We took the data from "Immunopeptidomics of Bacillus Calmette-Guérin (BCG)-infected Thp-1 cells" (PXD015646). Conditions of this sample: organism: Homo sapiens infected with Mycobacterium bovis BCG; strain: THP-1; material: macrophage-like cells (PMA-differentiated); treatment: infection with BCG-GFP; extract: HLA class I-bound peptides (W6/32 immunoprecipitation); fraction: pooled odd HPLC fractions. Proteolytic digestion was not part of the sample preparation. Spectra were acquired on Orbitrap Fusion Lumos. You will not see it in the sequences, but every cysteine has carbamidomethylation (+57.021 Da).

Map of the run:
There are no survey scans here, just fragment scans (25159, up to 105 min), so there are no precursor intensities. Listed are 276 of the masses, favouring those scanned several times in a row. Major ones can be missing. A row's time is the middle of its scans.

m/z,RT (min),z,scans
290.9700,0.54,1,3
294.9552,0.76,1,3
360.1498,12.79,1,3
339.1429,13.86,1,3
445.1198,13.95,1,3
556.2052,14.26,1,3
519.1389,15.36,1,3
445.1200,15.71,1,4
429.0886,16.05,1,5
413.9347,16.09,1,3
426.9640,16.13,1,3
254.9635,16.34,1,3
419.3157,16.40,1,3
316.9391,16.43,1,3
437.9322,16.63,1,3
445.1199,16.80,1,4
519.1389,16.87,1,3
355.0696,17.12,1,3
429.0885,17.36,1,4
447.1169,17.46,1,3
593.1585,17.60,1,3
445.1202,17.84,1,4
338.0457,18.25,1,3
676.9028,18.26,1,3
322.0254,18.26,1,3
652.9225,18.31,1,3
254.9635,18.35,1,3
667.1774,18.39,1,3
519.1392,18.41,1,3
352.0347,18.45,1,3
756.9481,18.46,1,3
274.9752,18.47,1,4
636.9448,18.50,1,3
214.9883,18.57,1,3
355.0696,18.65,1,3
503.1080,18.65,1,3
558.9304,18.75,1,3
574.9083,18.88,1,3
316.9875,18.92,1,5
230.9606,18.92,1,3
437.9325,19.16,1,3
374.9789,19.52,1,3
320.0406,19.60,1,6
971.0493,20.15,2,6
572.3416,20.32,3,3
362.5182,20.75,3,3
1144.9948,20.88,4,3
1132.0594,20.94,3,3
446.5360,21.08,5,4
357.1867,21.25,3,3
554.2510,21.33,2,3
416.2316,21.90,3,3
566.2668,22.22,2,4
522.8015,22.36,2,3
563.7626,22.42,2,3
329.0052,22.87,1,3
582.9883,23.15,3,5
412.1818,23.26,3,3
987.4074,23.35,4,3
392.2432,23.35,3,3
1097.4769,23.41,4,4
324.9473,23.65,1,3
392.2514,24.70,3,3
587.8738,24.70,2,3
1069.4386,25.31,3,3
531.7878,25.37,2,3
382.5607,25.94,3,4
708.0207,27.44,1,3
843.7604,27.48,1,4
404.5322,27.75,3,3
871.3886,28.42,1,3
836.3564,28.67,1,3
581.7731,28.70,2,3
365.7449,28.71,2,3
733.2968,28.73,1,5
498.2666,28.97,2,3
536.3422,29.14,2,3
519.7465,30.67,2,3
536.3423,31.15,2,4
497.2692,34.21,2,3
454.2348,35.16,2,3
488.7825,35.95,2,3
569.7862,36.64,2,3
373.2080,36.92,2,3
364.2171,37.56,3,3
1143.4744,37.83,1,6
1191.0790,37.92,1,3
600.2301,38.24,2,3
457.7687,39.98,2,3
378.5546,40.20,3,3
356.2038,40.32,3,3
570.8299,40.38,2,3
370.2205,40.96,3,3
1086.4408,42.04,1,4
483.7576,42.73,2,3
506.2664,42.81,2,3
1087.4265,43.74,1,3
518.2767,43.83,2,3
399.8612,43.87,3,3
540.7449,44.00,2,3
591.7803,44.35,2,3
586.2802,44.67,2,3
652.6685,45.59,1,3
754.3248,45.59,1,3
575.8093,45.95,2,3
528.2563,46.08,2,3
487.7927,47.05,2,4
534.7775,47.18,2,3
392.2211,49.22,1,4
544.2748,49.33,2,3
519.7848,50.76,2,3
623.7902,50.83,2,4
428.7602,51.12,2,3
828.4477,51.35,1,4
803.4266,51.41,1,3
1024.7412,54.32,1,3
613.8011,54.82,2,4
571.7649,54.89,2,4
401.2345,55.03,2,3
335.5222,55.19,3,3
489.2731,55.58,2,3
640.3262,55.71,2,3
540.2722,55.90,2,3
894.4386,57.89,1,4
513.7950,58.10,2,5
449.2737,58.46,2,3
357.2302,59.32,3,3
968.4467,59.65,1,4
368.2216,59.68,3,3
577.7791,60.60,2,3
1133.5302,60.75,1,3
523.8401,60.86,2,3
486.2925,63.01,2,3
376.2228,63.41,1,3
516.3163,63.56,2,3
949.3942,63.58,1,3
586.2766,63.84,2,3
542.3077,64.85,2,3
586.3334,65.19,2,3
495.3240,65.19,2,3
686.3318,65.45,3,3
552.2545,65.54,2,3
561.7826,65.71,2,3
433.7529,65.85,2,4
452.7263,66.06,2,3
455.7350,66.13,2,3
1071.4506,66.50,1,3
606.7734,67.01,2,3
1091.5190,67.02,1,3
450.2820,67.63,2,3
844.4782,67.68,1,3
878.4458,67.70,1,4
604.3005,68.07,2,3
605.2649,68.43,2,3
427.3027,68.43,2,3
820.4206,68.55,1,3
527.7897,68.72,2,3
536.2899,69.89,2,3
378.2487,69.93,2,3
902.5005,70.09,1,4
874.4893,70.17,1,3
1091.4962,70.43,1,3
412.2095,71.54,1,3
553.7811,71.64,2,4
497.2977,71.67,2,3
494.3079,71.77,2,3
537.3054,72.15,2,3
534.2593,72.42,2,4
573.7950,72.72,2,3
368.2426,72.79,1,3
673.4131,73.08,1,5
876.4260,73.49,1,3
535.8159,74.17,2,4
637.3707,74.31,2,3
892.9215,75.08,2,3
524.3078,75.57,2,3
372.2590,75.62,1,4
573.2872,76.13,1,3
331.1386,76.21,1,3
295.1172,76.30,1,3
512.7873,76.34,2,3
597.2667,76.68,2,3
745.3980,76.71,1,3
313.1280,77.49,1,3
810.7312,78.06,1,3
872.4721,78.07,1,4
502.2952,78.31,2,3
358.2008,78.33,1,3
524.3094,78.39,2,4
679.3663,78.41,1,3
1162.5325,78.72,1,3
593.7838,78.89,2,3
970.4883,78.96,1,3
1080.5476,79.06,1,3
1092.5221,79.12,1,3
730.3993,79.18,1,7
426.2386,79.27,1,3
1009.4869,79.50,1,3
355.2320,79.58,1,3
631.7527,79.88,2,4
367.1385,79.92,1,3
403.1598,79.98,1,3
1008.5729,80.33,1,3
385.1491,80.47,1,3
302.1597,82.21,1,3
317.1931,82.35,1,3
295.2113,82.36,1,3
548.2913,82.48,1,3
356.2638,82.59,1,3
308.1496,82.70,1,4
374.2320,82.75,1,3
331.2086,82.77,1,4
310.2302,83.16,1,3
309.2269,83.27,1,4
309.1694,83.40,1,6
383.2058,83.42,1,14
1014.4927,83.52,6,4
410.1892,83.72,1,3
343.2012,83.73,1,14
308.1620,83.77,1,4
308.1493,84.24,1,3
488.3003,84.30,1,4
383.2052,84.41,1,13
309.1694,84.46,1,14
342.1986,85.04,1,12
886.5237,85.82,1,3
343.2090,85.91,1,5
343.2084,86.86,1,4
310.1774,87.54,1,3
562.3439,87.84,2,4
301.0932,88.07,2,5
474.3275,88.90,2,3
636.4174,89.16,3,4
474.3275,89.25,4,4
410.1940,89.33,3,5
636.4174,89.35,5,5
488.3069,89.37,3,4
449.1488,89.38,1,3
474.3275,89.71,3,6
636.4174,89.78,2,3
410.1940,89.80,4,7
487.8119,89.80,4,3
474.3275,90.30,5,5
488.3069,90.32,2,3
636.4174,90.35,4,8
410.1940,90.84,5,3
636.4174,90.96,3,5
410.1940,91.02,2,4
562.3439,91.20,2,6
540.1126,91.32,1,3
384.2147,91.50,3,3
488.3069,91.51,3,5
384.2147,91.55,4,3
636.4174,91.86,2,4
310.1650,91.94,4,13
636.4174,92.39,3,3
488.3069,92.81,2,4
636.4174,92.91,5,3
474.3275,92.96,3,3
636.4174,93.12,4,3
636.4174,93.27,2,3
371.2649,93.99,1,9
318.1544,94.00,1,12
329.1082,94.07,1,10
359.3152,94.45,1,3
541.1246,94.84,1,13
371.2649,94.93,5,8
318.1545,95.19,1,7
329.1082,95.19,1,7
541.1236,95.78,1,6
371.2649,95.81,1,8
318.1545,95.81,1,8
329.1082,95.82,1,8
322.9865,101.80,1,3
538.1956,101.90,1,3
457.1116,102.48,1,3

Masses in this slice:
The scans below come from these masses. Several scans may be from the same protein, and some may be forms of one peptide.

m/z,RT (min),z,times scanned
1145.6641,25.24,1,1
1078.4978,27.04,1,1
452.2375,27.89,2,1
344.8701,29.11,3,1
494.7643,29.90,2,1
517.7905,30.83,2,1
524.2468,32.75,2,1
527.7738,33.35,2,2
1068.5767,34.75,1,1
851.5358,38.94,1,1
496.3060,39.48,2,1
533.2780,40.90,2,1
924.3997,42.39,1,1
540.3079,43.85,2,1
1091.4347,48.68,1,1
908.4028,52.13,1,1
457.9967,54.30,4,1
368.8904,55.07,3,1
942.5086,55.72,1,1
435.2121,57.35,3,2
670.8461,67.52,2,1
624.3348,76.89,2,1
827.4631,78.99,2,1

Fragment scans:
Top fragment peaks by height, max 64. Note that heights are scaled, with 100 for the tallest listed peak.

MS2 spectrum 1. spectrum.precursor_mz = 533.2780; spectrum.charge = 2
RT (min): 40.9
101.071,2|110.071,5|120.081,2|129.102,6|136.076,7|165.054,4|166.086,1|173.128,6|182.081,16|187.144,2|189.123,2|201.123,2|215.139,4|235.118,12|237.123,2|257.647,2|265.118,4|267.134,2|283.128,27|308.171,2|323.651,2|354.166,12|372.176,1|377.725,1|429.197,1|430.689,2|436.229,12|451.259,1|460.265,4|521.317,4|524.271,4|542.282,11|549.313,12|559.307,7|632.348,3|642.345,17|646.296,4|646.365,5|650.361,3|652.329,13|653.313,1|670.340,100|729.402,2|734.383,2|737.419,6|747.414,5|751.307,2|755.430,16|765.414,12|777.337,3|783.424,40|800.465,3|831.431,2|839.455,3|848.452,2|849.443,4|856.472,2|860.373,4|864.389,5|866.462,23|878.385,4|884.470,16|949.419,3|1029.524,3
Assigned peaks: 182.081 y1 +Y; 283.128 y2 +T; 524.271 y4 +QI; 831.431 y7 +HGL; 235.118 b2 +HP; 372.176 b3 +H; 429.197 b4 +G; 542.282 b5 +L; 670.340 b6 +Q; 783.424 b7 +I; 884.470 b8 +T; 265.118 y2-H2O; 354.166 b3-H2O; 652.329 b6-H2O; 653.313 b6-NH3; 765.414 b7-H2O; 866.462 b8-H2O; 642.345 a6; 755.430 a7; 856.472 a8; 187.144 int(IT-CO); 215.139 int(IT); 308.171 int(HGL); 436.229 int(HGLQ); 646.365 int(PHGLQI); 101.071 immonium Q; 110.071 immonium H; 136.076 immonium Y
Proposed peptide: HPHGLQITY
Match confidence: 99%
Other candidates: none found

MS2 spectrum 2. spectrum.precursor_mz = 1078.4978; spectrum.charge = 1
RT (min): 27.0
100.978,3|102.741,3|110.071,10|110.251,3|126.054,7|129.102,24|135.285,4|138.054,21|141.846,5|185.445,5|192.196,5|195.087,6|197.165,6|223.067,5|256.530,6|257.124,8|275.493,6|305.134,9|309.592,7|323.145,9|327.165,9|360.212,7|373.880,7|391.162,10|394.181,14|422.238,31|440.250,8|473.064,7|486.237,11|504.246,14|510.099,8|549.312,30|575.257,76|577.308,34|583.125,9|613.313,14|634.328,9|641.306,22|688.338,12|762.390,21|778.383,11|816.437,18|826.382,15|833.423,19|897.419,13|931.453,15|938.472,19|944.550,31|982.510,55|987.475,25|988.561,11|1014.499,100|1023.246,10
Assigned peaks: 575.257 y5; 688.338 y6 +I; 816.437 y7 +K; 931.453 y8 +D; 391.162 b3 +M(ox)DK; 504.246 b4 +I; 641.306 b5 +H; 826.382 b7 +GQ; 897.419 b8 +A; 327.165 b3-CH4SO; 440.250 b4-CH4SO; 486.237 b4-H2O; 577.308 b5-CH4SO; 634.328 b6-CH4SO; 762.390 b7-CH4SO; 833.423 b8-CH4SO; 613.313 a5; 1014.499 precursor-CH4SO; 257.124 int(GQA); 323.145 int(HGQ); 394.181 int(HGQA); 110.071 immonium H
Proposed peptide: M(ox)DKIHGQAY
Match confidence: 99%
Other candidates: none found

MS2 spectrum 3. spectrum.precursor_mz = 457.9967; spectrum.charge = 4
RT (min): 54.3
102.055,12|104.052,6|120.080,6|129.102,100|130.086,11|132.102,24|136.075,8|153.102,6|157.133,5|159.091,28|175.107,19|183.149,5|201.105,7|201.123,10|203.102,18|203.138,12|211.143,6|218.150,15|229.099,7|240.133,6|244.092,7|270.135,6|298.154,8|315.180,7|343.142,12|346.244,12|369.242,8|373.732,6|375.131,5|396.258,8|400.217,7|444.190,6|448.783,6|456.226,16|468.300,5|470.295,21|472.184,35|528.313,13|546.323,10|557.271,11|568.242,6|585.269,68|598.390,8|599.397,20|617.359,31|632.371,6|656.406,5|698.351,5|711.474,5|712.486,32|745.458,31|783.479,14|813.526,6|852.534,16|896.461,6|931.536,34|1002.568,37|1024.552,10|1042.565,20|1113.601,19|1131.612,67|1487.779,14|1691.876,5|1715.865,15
Assigned peaks: 218.150 y2 +KA; 346.244 y3 +K; 546.323 y5 +AE; 617.359 y6 +A; 745.458 y7 +K; 931.536 y8 +W; 1002.568 y9 +A; 1131.612 y10 +E; 1487.779 y13 +NEI; 1715.865 y15 +PM; 211.143 b2 +LP; 456.226 b4 +MN; 585.269 b5 +E; 698.351 b6 +I; 201.123 y2-NH3; 528.313 y5-H2O; 1113.601 y10-H2O; 568.242 b5-NH3; 183.149 a2; 557.271 a5; 201.105 int(PM-CO); 229.099 int(PM); 244.092 int(NE); 315.180 int(WK); 343.142 int(PMN); 375.131 int(MNE); 400.217 int(KAAE); 472.184 int(PMNE); 102.055 immonium E; 104.052 immonium M; 159.091 immonium W
Proposed peptide: LPMNEIEAWKAAEKKA
Match confidence: 99%
Other candidates: none found

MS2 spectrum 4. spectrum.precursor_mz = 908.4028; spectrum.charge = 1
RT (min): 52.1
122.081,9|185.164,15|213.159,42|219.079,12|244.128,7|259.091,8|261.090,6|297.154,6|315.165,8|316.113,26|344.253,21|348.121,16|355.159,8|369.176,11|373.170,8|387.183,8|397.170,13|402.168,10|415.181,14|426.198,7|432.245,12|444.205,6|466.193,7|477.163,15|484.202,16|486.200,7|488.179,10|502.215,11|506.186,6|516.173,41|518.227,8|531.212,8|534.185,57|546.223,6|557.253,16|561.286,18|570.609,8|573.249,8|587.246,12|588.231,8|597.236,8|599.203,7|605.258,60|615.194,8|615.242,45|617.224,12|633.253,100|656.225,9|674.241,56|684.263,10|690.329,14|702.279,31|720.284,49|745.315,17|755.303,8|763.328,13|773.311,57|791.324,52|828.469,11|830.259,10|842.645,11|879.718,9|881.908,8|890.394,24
Assigned peaks: 432.245 y5; 561.286 y6 +E; 690.329 y7 +E; 219.079 b2 +SM; 348.121 b3 +E; 477.163 b4 +E; 534.185 b5 +G; 633.253 b6 +V; 720.284 b7 +S; 791.324 b8 +A; 516.173 b5-H2O; 615.242 b6-H2O; 702.279 b7-H2O; 773.311 b8-H2O; 605.258 a6; 763.328 a8; 890.394 precursor-H2O; 244.128 int(GVS); 259.091 int(EE); 261.090 int(ME); 315.165 int(GVSA); 316.113 int(EEG); 373.170 int(EGVS); 415.181 int(EEGV)
Proposed peptide: SMEEGVSAV
Match confidence: 99%
Other candidates: none found

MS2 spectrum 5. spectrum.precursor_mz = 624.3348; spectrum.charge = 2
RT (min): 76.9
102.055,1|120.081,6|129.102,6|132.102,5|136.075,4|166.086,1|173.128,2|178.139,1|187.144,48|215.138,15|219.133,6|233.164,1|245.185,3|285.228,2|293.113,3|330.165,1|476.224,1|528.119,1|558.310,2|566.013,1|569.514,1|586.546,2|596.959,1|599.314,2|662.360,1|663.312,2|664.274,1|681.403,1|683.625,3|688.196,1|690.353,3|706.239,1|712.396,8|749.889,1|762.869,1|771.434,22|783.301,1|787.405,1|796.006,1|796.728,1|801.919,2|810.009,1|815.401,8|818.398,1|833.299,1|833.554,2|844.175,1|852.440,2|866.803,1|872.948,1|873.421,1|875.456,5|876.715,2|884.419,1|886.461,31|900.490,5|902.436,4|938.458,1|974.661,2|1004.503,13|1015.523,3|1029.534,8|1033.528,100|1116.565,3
Assigned peaks: 132.102 y1 +L; 219.133 y2 +S; 558.310 y5 +PIE; 771.434 y7 +GR; 886.461 y8 +D; 1033.528 y9 +F; 215.138 b2 +TL; 690.353 b6; 787.405 b7 +P; 900.490 b8 +I; 1029.534 b9 +E; 1116.565 b10 +S; 330.165 y3-H2O; 1015.523 y9-H2O; 187.144 a2; 662.360 a6; 476.224 int(FDGR); 102.055 immonium E; 120.081 immonium F
Proposed peptide: TLFDGRPIESL
Match confidence: 99%
Other candidates: none found

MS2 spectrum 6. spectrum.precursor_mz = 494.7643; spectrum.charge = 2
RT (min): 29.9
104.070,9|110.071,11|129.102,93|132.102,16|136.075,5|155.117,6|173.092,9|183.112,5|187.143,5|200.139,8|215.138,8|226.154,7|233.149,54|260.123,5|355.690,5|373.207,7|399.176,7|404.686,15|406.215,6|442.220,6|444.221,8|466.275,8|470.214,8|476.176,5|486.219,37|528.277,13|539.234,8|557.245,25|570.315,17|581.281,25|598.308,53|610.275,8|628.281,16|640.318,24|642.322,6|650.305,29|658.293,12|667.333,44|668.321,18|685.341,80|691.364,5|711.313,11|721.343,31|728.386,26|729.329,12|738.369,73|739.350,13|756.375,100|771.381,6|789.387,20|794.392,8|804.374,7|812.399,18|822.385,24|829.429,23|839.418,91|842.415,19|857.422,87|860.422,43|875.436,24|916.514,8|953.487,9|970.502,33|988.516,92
Assigned peaks: 132.102 y1 +L; 233.149 y2 +T; 528.277 y5 +HSA; 642.322 y6 +N; 789.387 y7 +F; 860.422 y8 +A; 200.139 b2 +KA; 598.308 b5 +FNH; 685.341 b6 +S; 756.375 b7 +A; 857.422 b8 +T; 215.138 y2-H2O; 373.207 y4-H2O; 771.381 y7-H2O; 842.415 y8-H2O; 183.112 b2-NH3; 444.221 b4-NH3; 581.281 b5-NH3; 667.333 b6-H2O; 738.369 b7-H2O; 739.350 b7-NH3; 839.418 b8-H2O; 570.315 a5; 728.386 a7; 829.429 a8; 988.516 precursor; 173.092 int(AT); 260.123 int(SAT); 399.176 int(FNH); 470.214 int(AFNH); 110.071 immonium H
Proposed peptide: KAFNHSATL
Match confidence: 99%
Other candidates: none found

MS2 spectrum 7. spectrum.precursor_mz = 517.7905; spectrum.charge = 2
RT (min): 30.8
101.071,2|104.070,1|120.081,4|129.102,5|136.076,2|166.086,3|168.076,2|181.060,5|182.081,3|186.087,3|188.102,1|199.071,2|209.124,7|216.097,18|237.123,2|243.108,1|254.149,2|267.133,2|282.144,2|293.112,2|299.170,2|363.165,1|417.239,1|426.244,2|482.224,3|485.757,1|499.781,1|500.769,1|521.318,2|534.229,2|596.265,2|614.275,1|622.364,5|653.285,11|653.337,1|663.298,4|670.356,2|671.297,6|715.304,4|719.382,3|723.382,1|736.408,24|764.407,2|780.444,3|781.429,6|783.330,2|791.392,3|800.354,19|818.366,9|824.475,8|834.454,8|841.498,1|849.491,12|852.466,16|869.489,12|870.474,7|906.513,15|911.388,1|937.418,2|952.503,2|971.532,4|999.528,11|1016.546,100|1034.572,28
Assigned peaks: 166.086 y1 +F; 237.123 y2 +A; 521.318 y4 +RK; 622.364 y5 +T; 736.408 y6 +N; 849.491 y7 +I; 906.513 y8 +G; 186.087 b2 +QG; 299.170 b3 +I; 670.356 b6 +NTR; 869.489 b8 +KA; 719.382 y6-NH3; 168.076 b2-H2O; 282.144 b3-NH3; 653.337 b6-NH3; 780.444 b7-H2O; 781.429 b7-NH3; 852.466 b8-NH3; 426.244 b8-H2O^2+; 101.071 a1; 841.498 a8; 1034.572 precursor; 120.081 immonium F
Proposed peptide: QGINTRKAF
Match confidence: 99%
Other candidates: none found

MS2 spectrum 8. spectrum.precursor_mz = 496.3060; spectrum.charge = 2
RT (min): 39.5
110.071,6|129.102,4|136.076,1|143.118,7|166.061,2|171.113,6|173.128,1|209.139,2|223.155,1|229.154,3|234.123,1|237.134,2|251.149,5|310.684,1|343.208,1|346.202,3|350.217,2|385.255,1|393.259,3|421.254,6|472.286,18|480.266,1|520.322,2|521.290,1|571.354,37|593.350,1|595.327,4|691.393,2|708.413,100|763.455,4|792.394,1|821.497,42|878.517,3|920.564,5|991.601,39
Assigned peaks: 229.154 y2 +IP; 385.255 y3 +R; 571.354 y5 +SV; 708.413 y6 +H; 821.497 y7 +L; 920.564 y8 +V; 171.113 b2 +AV; 421.254 b4 +LH; 763.455 b7 +SVR; 691.393 y6-NH3; 143.118 a2; 393.259 a4; 991.601 precursor; 223.155 int(LH-CO); 251.149 int(LH); 343.208 int(SVR); 350.217 int(VLH); 480.266 int(HSVR); 110.071 immonium H
Proposed peptide: AVLHSVRIP
Match confidence: 70%
Other candidates: AVLHVSRIP, 25%
The order of two neighbouring residues is in doubt.

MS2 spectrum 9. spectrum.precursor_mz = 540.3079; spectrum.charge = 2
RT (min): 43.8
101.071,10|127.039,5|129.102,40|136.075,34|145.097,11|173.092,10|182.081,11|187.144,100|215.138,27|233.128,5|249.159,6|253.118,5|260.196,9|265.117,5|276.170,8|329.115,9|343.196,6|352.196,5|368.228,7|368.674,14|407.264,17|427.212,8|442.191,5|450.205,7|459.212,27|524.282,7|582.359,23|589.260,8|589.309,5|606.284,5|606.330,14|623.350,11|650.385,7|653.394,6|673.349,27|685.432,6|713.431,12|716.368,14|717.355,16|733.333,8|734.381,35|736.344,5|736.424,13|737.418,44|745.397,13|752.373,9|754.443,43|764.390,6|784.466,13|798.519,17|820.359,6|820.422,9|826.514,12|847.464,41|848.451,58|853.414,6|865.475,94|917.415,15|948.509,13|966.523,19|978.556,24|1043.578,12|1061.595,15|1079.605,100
Assigned peaks: 260.196 y2 +KL; 407.264 y3 +F; 650.385 y5 +KD; 737.418 y6 +S; 865.475 y7 +Q; 978.556 y8 +L; 215.138 b2 +TL; 343.196 b3 +Q; 673.349 b6 +SKD; 820.422 b7 +F; 948.509 b8 +K; 847.464 y7-H2O; 848.451 y7-NH3; 187.144 a2; 1079.605 precursor; 276.170 int(FK); 101.071 immonium Q
Proposed peptide: TLQSKDFKL
Match confidence: 99%
Other candidates: none found
Likely co-fragmented peptide: YPSPHAVM(ox)Y, 2+, precursor 540.74. Ions: 182.081 y1; 329.115 y2; 733.333 y6; 752.373 b7; 820.359 y7; 917.415 y8

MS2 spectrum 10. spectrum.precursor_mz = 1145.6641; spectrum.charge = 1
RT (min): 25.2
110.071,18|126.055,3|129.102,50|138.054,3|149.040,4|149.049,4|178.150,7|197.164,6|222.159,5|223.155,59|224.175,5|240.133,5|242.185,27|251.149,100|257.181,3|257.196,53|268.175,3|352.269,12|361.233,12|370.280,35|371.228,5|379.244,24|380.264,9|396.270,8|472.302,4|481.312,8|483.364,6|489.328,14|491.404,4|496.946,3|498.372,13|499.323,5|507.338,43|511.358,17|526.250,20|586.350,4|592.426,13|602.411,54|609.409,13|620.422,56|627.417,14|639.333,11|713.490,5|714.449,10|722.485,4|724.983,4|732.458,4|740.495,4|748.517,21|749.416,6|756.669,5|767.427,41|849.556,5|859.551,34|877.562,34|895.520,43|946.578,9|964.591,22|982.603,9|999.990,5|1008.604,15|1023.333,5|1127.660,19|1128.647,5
Assigned peaks: 526.250 y4; 639.333 y5 +L; 767.427 y6 +K; 895.520 y7 +K; 1008.604 y8 +L; 251.149 b2 +HL; 379.244 b3 +K; 507.338 b4 +K; 620.422 b5 +L; 748.517 b6 +K; 877.562 b7 +E; 964.591 b8 +S; 749.416 y6-H2O; 489.328 b4-H2O; 602.411 b5-H2O; 859.551 b7-H2O; 946.578 b8-H2O; 223.155 a2; 592.426 a5; 1127.660 precursor-H2O; 1128.647 precursor-NH3; 242.185 int(LK); 257.196 int(KK); 370.280 int(LKK); 371.228 int(LKE); 483.364 int(LKKL); 498.372 int(KKLK); 499.323 int(KLKE); 110.071 immonium H
Proposed peptide: HLKKLKESY
Match confidence: 99%
Other candidates: none found

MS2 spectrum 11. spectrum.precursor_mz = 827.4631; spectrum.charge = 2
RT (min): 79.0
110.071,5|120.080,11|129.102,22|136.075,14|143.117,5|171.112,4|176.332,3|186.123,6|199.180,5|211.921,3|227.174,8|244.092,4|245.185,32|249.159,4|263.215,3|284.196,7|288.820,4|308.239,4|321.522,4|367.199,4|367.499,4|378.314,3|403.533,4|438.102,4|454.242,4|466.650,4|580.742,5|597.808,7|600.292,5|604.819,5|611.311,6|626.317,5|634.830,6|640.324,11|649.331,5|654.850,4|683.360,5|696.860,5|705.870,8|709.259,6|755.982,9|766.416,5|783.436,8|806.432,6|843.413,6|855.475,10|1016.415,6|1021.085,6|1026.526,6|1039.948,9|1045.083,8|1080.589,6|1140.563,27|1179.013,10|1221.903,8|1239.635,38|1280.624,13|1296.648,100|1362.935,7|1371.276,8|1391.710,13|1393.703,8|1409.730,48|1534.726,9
Assigned peaks: 245.185 y2 +LL; 783.436 b7; 1026.526 b10 +AGD; 1140.563 b11 +N; 1239.635 b12 +V; 1296.648 b13 +G; 1409.730 b14 +L; 227.174 y2-H2O; 766.416 b7-NH3; 611.311 b12-H2O^2+; 640.324 b13-NH3^2+; 1391.710 b14-H2O; 696.860 b14-NH3^2+; 143.117 int(GL-CO); 171.112 int(GL); 244.092 int(DQ); 284.196 int(GLL)
Proposed peptide: KLLDQGQAGDNVGLLL
Match confidence: 90%
Other candidates: none found

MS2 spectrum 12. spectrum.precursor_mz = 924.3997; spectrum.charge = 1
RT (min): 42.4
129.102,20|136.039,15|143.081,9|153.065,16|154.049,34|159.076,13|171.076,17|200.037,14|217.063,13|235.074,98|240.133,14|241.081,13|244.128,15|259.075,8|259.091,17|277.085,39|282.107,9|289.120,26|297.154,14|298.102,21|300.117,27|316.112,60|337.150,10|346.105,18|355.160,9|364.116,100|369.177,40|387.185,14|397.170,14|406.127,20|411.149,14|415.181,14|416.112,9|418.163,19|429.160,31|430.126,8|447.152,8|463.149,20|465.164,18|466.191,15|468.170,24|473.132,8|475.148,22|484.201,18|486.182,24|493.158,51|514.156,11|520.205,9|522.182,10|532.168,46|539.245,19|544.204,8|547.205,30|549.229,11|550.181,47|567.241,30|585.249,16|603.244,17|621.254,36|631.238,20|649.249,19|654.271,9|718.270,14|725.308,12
Compared with scan 4, the neutral mass is about 16.00 Da heavier. Shifted by that mass: scan 4's b2 to 235.074, b3 to 364.116, b4 to 493.158, b5 to 550.181, b6 to 649.249.
Assigned peaks: 235.074 b2 +SM(ox); 364.116 b3 +E; 493.158 b4 +E; 550.181 b5 +G; 649.249 b6 +V; 171.076 b2-CH4SO; 300.117 b3-CH4SO; 429.160 b4-CH4SO; 475.148 b4-H2O; 486.182 b5-CH4SO; 532.168 b5-H2O; 585.249 b6-CH4SO; 631.238 b6-H2O; 718.270 b7-H2O; 465.164 a4; 522.182 a5; 621.254 a6; 244.128 int(GVS); 298.102 int(EEG-H2O); 316.112 int(EEG); 406.127 int(M(ox)EE); 415.181 int(EEGV); 463.149 int(M(ox)EEG)
Proposed peptide: SM(ox)EEGVSAV
Match confidence: 99%
Other candidates: none found

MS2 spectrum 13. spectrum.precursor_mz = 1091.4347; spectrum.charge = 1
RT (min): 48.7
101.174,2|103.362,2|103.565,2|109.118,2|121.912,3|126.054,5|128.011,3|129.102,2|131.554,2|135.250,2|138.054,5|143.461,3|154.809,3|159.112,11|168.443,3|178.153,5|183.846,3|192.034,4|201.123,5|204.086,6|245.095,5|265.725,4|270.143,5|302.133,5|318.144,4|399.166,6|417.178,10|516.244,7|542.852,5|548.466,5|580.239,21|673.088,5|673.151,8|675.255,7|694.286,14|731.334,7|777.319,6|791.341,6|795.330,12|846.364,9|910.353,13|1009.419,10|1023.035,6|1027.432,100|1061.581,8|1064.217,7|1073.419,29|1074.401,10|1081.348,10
Assigned peaks: 675.255 y5; 245.095 b2 +M(ox)P; 417.178 b4 +TA; 580.239 b5 +Y; 694.286 b6 +N; 795.330 b7 +T; 910.353 b8 +D; 399.166 b4-H2O; 516.244 b5-CH4SO; 731.334 b7-CH4SO; 777.319 b7-H2O; 846.364 b8-CH4SO; 318.144 a3; 1027.432 precursor-CH4SO; 1073.419 precursor-H2O; 1074.401 precursor-NH3; 270.143 int(PTA)
Proposed peptide: M(ox)PTAYNTDY
Match confidence: 99%
Other candidates: none found

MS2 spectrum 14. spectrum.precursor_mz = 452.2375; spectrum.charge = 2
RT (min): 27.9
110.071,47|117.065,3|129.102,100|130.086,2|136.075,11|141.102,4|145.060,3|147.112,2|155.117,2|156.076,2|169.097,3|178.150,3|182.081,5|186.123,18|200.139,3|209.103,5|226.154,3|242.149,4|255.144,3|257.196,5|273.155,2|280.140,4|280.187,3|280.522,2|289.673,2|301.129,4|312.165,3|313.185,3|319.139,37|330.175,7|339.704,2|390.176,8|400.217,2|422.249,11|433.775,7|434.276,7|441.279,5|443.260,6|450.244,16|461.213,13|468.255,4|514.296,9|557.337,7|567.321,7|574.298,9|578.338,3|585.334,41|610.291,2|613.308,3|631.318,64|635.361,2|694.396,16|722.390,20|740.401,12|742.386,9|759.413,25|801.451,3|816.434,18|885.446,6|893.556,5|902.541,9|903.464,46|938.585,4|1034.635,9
Assigned peaks: 182.081 y1 +Y; 319.139 y2 +H; 390.176 y3 +A; 461.213 y4 +A; 574.298 y5 +L; 631.318 y6 +G; 759.413 y7 +K; 816.434 y8 +G; 145.060 b2 +SG; 273.155 b3 +K; 330.175 b4 +G; 443.260 b5 +L; 514.296 b6 +A; 585.334 b7 +A; 722.390 b8 +H; 301.129 y2-H2O; 742.386 y7-NH3; 255.144 b3-H2O; 312.165 b4-H2O; 567.321 b7-H2O; 117.065 a2; 557.337 a7; 694.396 a8; 903.464 precursor; 186.123 int(GK); 209.103 int(AH); 242.149 int(GLA); 280.140 int(AAH); 313.185 int(GLAA); 110.071 immonium H; 136.075 immonium Y
Proposed peptide: SGKGLAAHY
Match confidence: 99%
Other candidates: none found

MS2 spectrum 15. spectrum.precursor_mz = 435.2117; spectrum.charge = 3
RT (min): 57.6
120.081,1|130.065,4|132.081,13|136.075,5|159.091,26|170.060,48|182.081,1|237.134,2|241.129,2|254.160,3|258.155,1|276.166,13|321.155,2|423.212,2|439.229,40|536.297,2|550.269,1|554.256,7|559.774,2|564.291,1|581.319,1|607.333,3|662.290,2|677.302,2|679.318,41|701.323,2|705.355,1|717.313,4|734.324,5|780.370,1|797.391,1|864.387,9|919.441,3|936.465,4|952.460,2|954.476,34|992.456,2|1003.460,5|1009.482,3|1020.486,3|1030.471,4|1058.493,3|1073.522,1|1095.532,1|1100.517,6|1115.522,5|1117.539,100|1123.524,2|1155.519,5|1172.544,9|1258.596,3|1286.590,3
Assigned peaks: 182.081 y1 +Y; 439.229 y3 +TR; 554.256 y4 +D; 717.313 y5 +Y; 864.387 y6 +F; 1020.486 y7 +R; 1117.539 y8 +P; 321.155 y2-NH3; 1003.460 y7-NH3; 1100.517 y8-NH3; 550.269 y8-H2O^2+; 423.212 b3-NH3; 254.160 int(PR); 258.155 int(TR); 564.291 int(PRFY); 679.318 int(PRFYD); 780.370 int(PRFYDT); 120.081 immonium F; 136.075 immonium Y; 159.091 immonium W
Proposed peptide: WPRFYDTRY
Match confidence: 99%
Other candidates: none found

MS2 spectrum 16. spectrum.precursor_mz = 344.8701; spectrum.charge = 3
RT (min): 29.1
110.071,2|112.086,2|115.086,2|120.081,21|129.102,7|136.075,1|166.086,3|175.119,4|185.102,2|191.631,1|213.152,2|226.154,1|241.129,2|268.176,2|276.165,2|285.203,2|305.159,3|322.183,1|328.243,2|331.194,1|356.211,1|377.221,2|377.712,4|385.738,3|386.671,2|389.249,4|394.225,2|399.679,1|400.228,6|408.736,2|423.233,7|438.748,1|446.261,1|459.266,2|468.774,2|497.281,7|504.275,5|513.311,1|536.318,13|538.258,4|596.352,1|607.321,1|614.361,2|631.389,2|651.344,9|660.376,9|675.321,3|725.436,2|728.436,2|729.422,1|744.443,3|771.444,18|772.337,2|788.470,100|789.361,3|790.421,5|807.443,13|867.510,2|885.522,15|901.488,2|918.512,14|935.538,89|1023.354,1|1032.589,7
Assigned peaks: 166.086 y1 +F; 322.183 y2 +R; 423.233 y3 +T; 536.318 y4 +L; 651.344 y5 +D; 807.443 y6 +R; 935.538 y7 +K; 226.154 b2 +PK; 191.631 b3^2+ +R; 497.281 b4 +D; 356.211 b6^2+ +LT; 867.510 b7 +R; 305.159 y2-NH3; 790.421 y6-NH3; 918.512 y7-NH3; 459.266 y7-H2O^2+; 1032.589 precursor; 285.203 int(KR); 400.228 int(KRD); 513.311 int(KRDL); 112.086 immonium R-NH3; 120.081 immonium F
Proposed peptide: PKRDLTRF
Match confidence: 99%
Other candidates: none found

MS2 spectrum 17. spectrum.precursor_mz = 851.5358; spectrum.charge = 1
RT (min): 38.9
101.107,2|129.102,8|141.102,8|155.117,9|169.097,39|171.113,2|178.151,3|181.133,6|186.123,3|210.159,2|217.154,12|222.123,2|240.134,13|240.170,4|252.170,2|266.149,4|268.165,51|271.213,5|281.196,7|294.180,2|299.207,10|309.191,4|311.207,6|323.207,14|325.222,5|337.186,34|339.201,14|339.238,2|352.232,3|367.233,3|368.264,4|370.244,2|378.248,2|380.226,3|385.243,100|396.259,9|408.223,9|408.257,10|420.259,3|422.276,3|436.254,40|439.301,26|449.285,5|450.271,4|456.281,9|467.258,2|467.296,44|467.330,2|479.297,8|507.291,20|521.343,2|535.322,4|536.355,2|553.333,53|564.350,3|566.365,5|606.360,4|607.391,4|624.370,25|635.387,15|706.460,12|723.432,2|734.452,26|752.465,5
Assigned peaks: 217.154 y2 +VV; 385.243 y4 +PA; 456.281 y5 +A; 553.333 y6 +P; 624.370 y7 +A; 723.432 y8 +V; 299.207 b3 +KVA; 396.259 b4 +P; 467.296 b5 +A; 564.350 b6 +P; 635.387 b7 +A; 734.452 b8 +V; 367.233 y4-H2O; 378.248 b4-H2O; 449.285 b5-H2O; 450.271 b5-NH3; 101.107 a1; 271.213 a3; 368.264 a4; 439.301 a5; 536.355 a6; 607.391 a7; 706.460 a8; 141.102 int(AP-CO); 169.097 int(AP); 171.113 int(VA); 240.134 int(APA); 266.149 int(PAP); 268.165 int(VAP); 337.186 int(APAP); 339.201 int(VAPA); 436.254 int(PAPAV)
Proposed peptide: KVAPAPAVV
Match confidence: 99%
Other candidates: none found

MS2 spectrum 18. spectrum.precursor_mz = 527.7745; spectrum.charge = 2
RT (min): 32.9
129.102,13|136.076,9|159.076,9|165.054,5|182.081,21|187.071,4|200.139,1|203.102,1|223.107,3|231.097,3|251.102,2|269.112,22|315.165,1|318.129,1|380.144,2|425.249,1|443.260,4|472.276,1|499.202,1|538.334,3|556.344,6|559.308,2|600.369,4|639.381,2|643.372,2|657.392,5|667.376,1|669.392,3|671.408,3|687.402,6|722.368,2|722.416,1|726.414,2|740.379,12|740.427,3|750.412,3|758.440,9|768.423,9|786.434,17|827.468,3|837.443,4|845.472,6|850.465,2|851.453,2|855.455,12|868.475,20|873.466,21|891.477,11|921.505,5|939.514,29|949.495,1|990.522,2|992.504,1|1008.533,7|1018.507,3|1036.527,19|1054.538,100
Assigned peaks: 182.081 y1 +Y; 269.112 y2 +S; 499.202 y4 +TE; 740.379 y6 +KL; 868.475 y7 +K; 939.514 y8 +A; 187.071 b2 +DA; 315.165 b3 +K; 443.260 b4 +K; 556.344 b5 +L; 657.392 b6 +T; 786.434 b7 +E; 873.466 b8 +S; 251.102 y2-H2O; 380.144 y3-H2O; 722.368 y6-H2O; 850.465 y7-H2O; 851.453 y7-NH3; 921.505 y8-H2O; 425.249 b4-H2O; 538.334 b5-H2O; 639.381 b6-H2O; 768.423 b7-H2O; 855.455 b8-H2O; 159.076 a2; 758.440 a7; 845.472 a8; 1054.538 precursor; 200.139 int(AK); 203.102 int(TE-CO); 231.097 int(TE); 318.129 int(TES); 472.276 int(KLTE); 136.076 immonium Y
Proposed peptide: DAKKLTESY
Match confidence: 99%
Other candidates: none found

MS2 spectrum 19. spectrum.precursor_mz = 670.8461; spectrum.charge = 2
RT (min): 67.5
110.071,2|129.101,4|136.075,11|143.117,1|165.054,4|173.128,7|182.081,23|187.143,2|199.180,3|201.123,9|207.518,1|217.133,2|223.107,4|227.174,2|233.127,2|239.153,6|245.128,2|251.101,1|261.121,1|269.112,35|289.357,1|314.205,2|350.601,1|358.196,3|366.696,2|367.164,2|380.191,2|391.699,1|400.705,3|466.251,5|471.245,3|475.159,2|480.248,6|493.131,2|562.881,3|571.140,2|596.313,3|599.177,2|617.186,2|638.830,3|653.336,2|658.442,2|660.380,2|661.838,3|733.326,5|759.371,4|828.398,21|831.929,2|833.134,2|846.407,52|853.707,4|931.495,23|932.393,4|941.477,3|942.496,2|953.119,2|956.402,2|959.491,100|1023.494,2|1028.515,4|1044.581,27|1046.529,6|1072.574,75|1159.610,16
Assigned peaks: 182.081 y1 +Y; 269.112 y2 +S; 596.313 b5; 759.371 b6 +Y; 380.191 b6^2+; 846.407 b7 +S; 959.491 b8 +L; 480.248 b8^2+; 1072.574 b9 +L; 1159.610 b10 +S; 251.101 y2-H2O; 828.398 b7-H2O; 941.477 b8-H2O; 471.245 b8-H2O^2+; 931.495 a8; 1044.581 a9; 661.838 precursor-H2O^2+; 173.128 int(SL-CO); 199.180 int(LL-CO); 201.123 int(SL); 227.174 int(LL); 314.205 int(SLL); 733.326 int(PRDNYS); 136.075 immonium Y
Proposed peptide: LPRDNYSLLSY
Match confidence: 95%
Other candidates: none found

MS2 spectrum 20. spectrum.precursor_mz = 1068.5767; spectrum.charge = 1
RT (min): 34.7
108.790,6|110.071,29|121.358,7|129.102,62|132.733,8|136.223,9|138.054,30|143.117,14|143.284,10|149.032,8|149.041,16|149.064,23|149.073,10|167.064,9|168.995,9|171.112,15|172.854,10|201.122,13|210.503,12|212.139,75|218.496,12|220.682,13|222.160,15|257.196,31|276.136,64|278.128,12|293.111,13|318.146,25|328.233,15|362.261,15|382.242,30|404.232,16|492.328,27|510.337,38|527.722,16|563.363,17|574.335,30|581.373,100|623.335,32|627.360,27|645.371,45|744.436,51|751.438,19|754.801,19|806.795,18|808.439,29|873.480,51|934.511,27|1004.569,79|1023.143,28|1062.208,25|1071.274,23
Assigned peaks: 623.335 y5; 751.438 y6 +K; 171.112 b2 +GL; 318.146 b3 +M(ox); 574.335 b5 +KK; 645.371 b6 +A; 808.439 b7 +Y; 382.242 b4-CH4SO; 510.337 b5-CH4SO; 581.373 b6-CH4SO; 627.360 b6-H2O; 744.436 b7-CH4SO; 873.480 b8-CH4SO; 143.117 a2; 1004.569 precursor-CH4SO
Proposed peptide: GLM(ox)KKAYEL
Match confidence: 60%
Other candidates: GIM(ox)KKAYEL, 35%
Leucine and isoleucine cannot be told apart here.

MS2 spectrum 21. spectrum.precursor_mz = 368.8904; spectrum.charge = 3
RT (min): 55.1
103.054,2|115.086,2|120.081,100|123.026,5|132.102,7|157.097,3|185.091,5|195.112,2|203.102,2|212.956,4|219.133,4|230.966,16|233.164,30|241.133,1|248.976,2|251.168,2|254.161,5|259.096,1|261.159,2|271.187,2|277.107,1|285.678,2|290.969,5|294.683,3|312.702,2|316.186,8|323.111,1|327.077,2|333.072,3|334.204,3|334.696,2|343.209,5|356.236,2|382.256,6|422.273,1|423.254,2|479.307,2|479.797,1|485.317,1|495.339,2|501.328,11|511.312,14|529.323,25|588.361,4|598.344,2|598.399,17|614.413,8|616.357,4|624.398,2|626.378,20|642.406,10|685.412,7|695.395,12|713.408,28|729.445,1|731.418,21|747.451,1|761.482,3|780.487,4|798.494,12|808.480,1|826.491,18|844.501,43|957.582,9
Assigned peaks: 132.102 y1 +L; 219.133 y2 +S; 316.186 y3 +P; 747.451 y6 +RKF; 844.501 y7 +P; 957.582 y8 +L; 261.159 b2 +FL; 642.406 b5 +PRK; 826.491 y7-H2O; 624.398 b5-H2O; 312.702 b5-H2O^2+; 233.164 a2; 614.413 a5; 157.097 int(PS-CO); 185.091 int(PS); 254.161 int(PR); 382.256 int(PRK); 495.339 int(LPRK); 529.323 int(PRKF); 626.378 int(PRKFP); 713.408 int(PRKFPS); 120.081 immonium F
Proposed peptide: FLPRKFPSL
Match confidence: 99%
Other candidates: none found

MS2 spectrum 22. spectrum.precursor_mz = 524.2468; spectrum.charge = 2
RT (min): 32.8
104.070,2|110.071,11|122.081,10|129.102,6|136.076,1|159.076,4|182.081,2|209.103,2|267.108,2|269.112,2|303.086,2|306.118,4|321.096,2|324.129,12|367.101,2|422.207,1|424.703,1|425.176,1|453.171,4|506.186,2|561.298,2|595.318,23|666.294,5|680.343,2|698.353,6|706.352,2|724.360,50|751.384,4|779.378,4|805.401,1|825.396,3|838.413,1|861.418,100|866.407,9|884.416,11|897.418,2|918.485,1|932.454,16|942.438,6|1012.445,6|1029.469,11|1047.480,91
Assigned peaks: 182.081 y1 +Y; 269.112 y2 +S; 595.318 y5 +GRL; 724.360 y6 +E; 861.418 y7 +H; 932.454 y8 +A; 324.129 b3 +DAH; 453.171 b4 +E; 666.294 b6 +GR; 779.378 b7 +L; 866.407 b8 +S; 706.352 y6-H2O; 422.207 y7-H2O^2+; 306.118 b3-H2O; 424.703 b8-H2O^2+; 159.076 a2; 425.176 a4; 751.384 a7; 838.413 a8; 1047.480 precursor; 209.103 int(AH); 267.108 int(HE); 110.071 immonium H; 136.076 immonium Y
Proposed peptide: DAHEGRLSY
Match confidence: 99%
Other candidates: none found

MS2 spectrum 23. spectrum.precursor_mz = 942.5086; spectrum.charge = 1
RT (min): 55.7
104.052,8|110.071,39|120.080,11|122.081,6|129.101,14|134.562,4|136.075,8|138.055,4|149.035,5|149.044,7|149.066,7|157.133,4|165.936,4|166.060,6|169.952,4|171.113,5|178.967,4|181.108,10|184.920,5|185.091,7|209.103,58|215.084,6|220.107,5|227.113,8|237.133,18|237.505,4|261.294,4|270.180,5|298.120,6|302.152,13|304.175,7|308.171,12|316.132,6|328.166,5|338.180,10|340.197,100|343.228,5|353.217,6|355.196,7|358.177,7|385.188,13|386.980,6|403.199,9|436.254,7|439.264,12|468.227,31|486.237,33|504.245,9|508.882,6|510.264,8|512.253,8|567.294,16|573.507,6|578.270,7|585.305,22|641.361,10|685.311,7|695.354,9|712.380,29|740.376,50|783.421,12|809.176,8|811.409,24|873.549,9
Assigned peaks: 340.197 y3 +HAI; 439.264 y4 +V; 641.361 y6 +TT; 171.113 b2 +GL; 302.152 b3 +M; 403.199 b4 +T; 504.245 b5 +T; 740.376 b7 +VH; 811.409 b8 +A; 385.188 b4-H2O; 486.237 b5-H2O; 585.305 b6-H2O; 712.380 a7; 181.108 int(HA-CO); 209.103 int(HA); 237.133 int(VH); 308.171 int(VHA); 338.180 int(TVH); 104.052 immonium M; 110.071 immonium H
Proposed peptide: GLMTTVHAI
Match confidence: 99%
Other candidates: none found

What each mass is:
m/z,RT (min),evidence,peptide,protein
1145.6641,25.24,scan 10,HLKKLKESY,SUMO1
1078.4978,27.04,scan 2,M(ox)DKIHGQAY,ZMYM1
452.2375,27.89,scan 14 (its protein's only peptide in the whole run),SGKGLAAHY,AP3B1 (rests on one peptide)
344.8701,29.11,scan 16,PKRDLTRF,RPL7A
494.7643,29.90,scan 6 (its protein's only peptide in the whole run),KAFNHSATL,ZNF93 (rests on one peptide)
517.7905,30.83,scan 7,QGINTRKAF,WASF2
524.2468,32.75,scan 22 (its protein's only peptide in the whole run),DAHEGRLSY,DICER1 (rests on one peptide)
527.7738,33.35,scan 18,DAKKLTESY,PLXND1
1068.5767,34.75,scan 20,GLM(ox)KKAYEL (I or L uncertain),MEF2D (or a close relative)
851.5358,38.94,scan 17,KVAPAPAVV,RPL7A
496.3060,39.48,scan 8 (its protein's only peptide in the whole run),AVLHSVRIP (uncertain),"Universal stress protein (A0A329M9G2), if the peptide is right (rests on one peptide)"
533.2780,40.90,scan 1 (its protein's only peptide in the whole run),HPHGLQITY,ADAP2 (rests on one peptide)
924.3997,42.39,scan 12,SM(ox)EEGVSAV,TCIRG1
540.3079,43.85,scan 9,TLQSKDFKL,FILIP1L
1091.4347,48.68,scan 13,M(ox)PTAYNTDY,MEF2D (or a close relative)
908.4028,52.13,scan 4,SMEEGVSAV,TCIRG1
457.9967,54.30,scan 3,LPMNEIEAWKAAEKKA,PLD3
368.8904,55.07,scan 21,FLPRKFPSL,BOP1
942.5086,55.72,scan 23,GLMTTVHAI,GAPDH
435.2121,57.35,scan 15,WPRFYDTRY,PLD3
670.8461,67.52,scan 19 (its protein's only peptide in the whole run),LPRDNYSLLSY,ARHGAP25 (rests on one peptide)
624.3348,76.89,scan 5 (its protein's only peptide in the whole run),TLFDGRPIESL,TBL1XR1 (rests on one peptide)
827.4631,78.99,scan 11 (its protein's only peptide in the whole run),KLLDQGQAGDNVGLLL,tuf (rests on one peptide)

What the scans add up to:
- Scans 3 and 15: 2 peptides of 5'-3' exonuclease PLD3 (PLD3, Q8IV08, Homo sapiens). These scans cover residues 21-36 and 265-273 of its 490 residues.
- Scans 13 and 20: 2 peptides of Myocyte-specific enhancer factor 2D (MEF2D, Q14814, Homo sapiens). These scans cover residues 27-35 and 329-337 of its 521 residues. Each could also come from a close relative.
- Scans 16 and 17: 2 peptides of Large ribosomal subunit protein eL8 (RPL7A, P62424, Homo sapiens). These scans cover residues 11-19 and 47-54 of its 266 residues.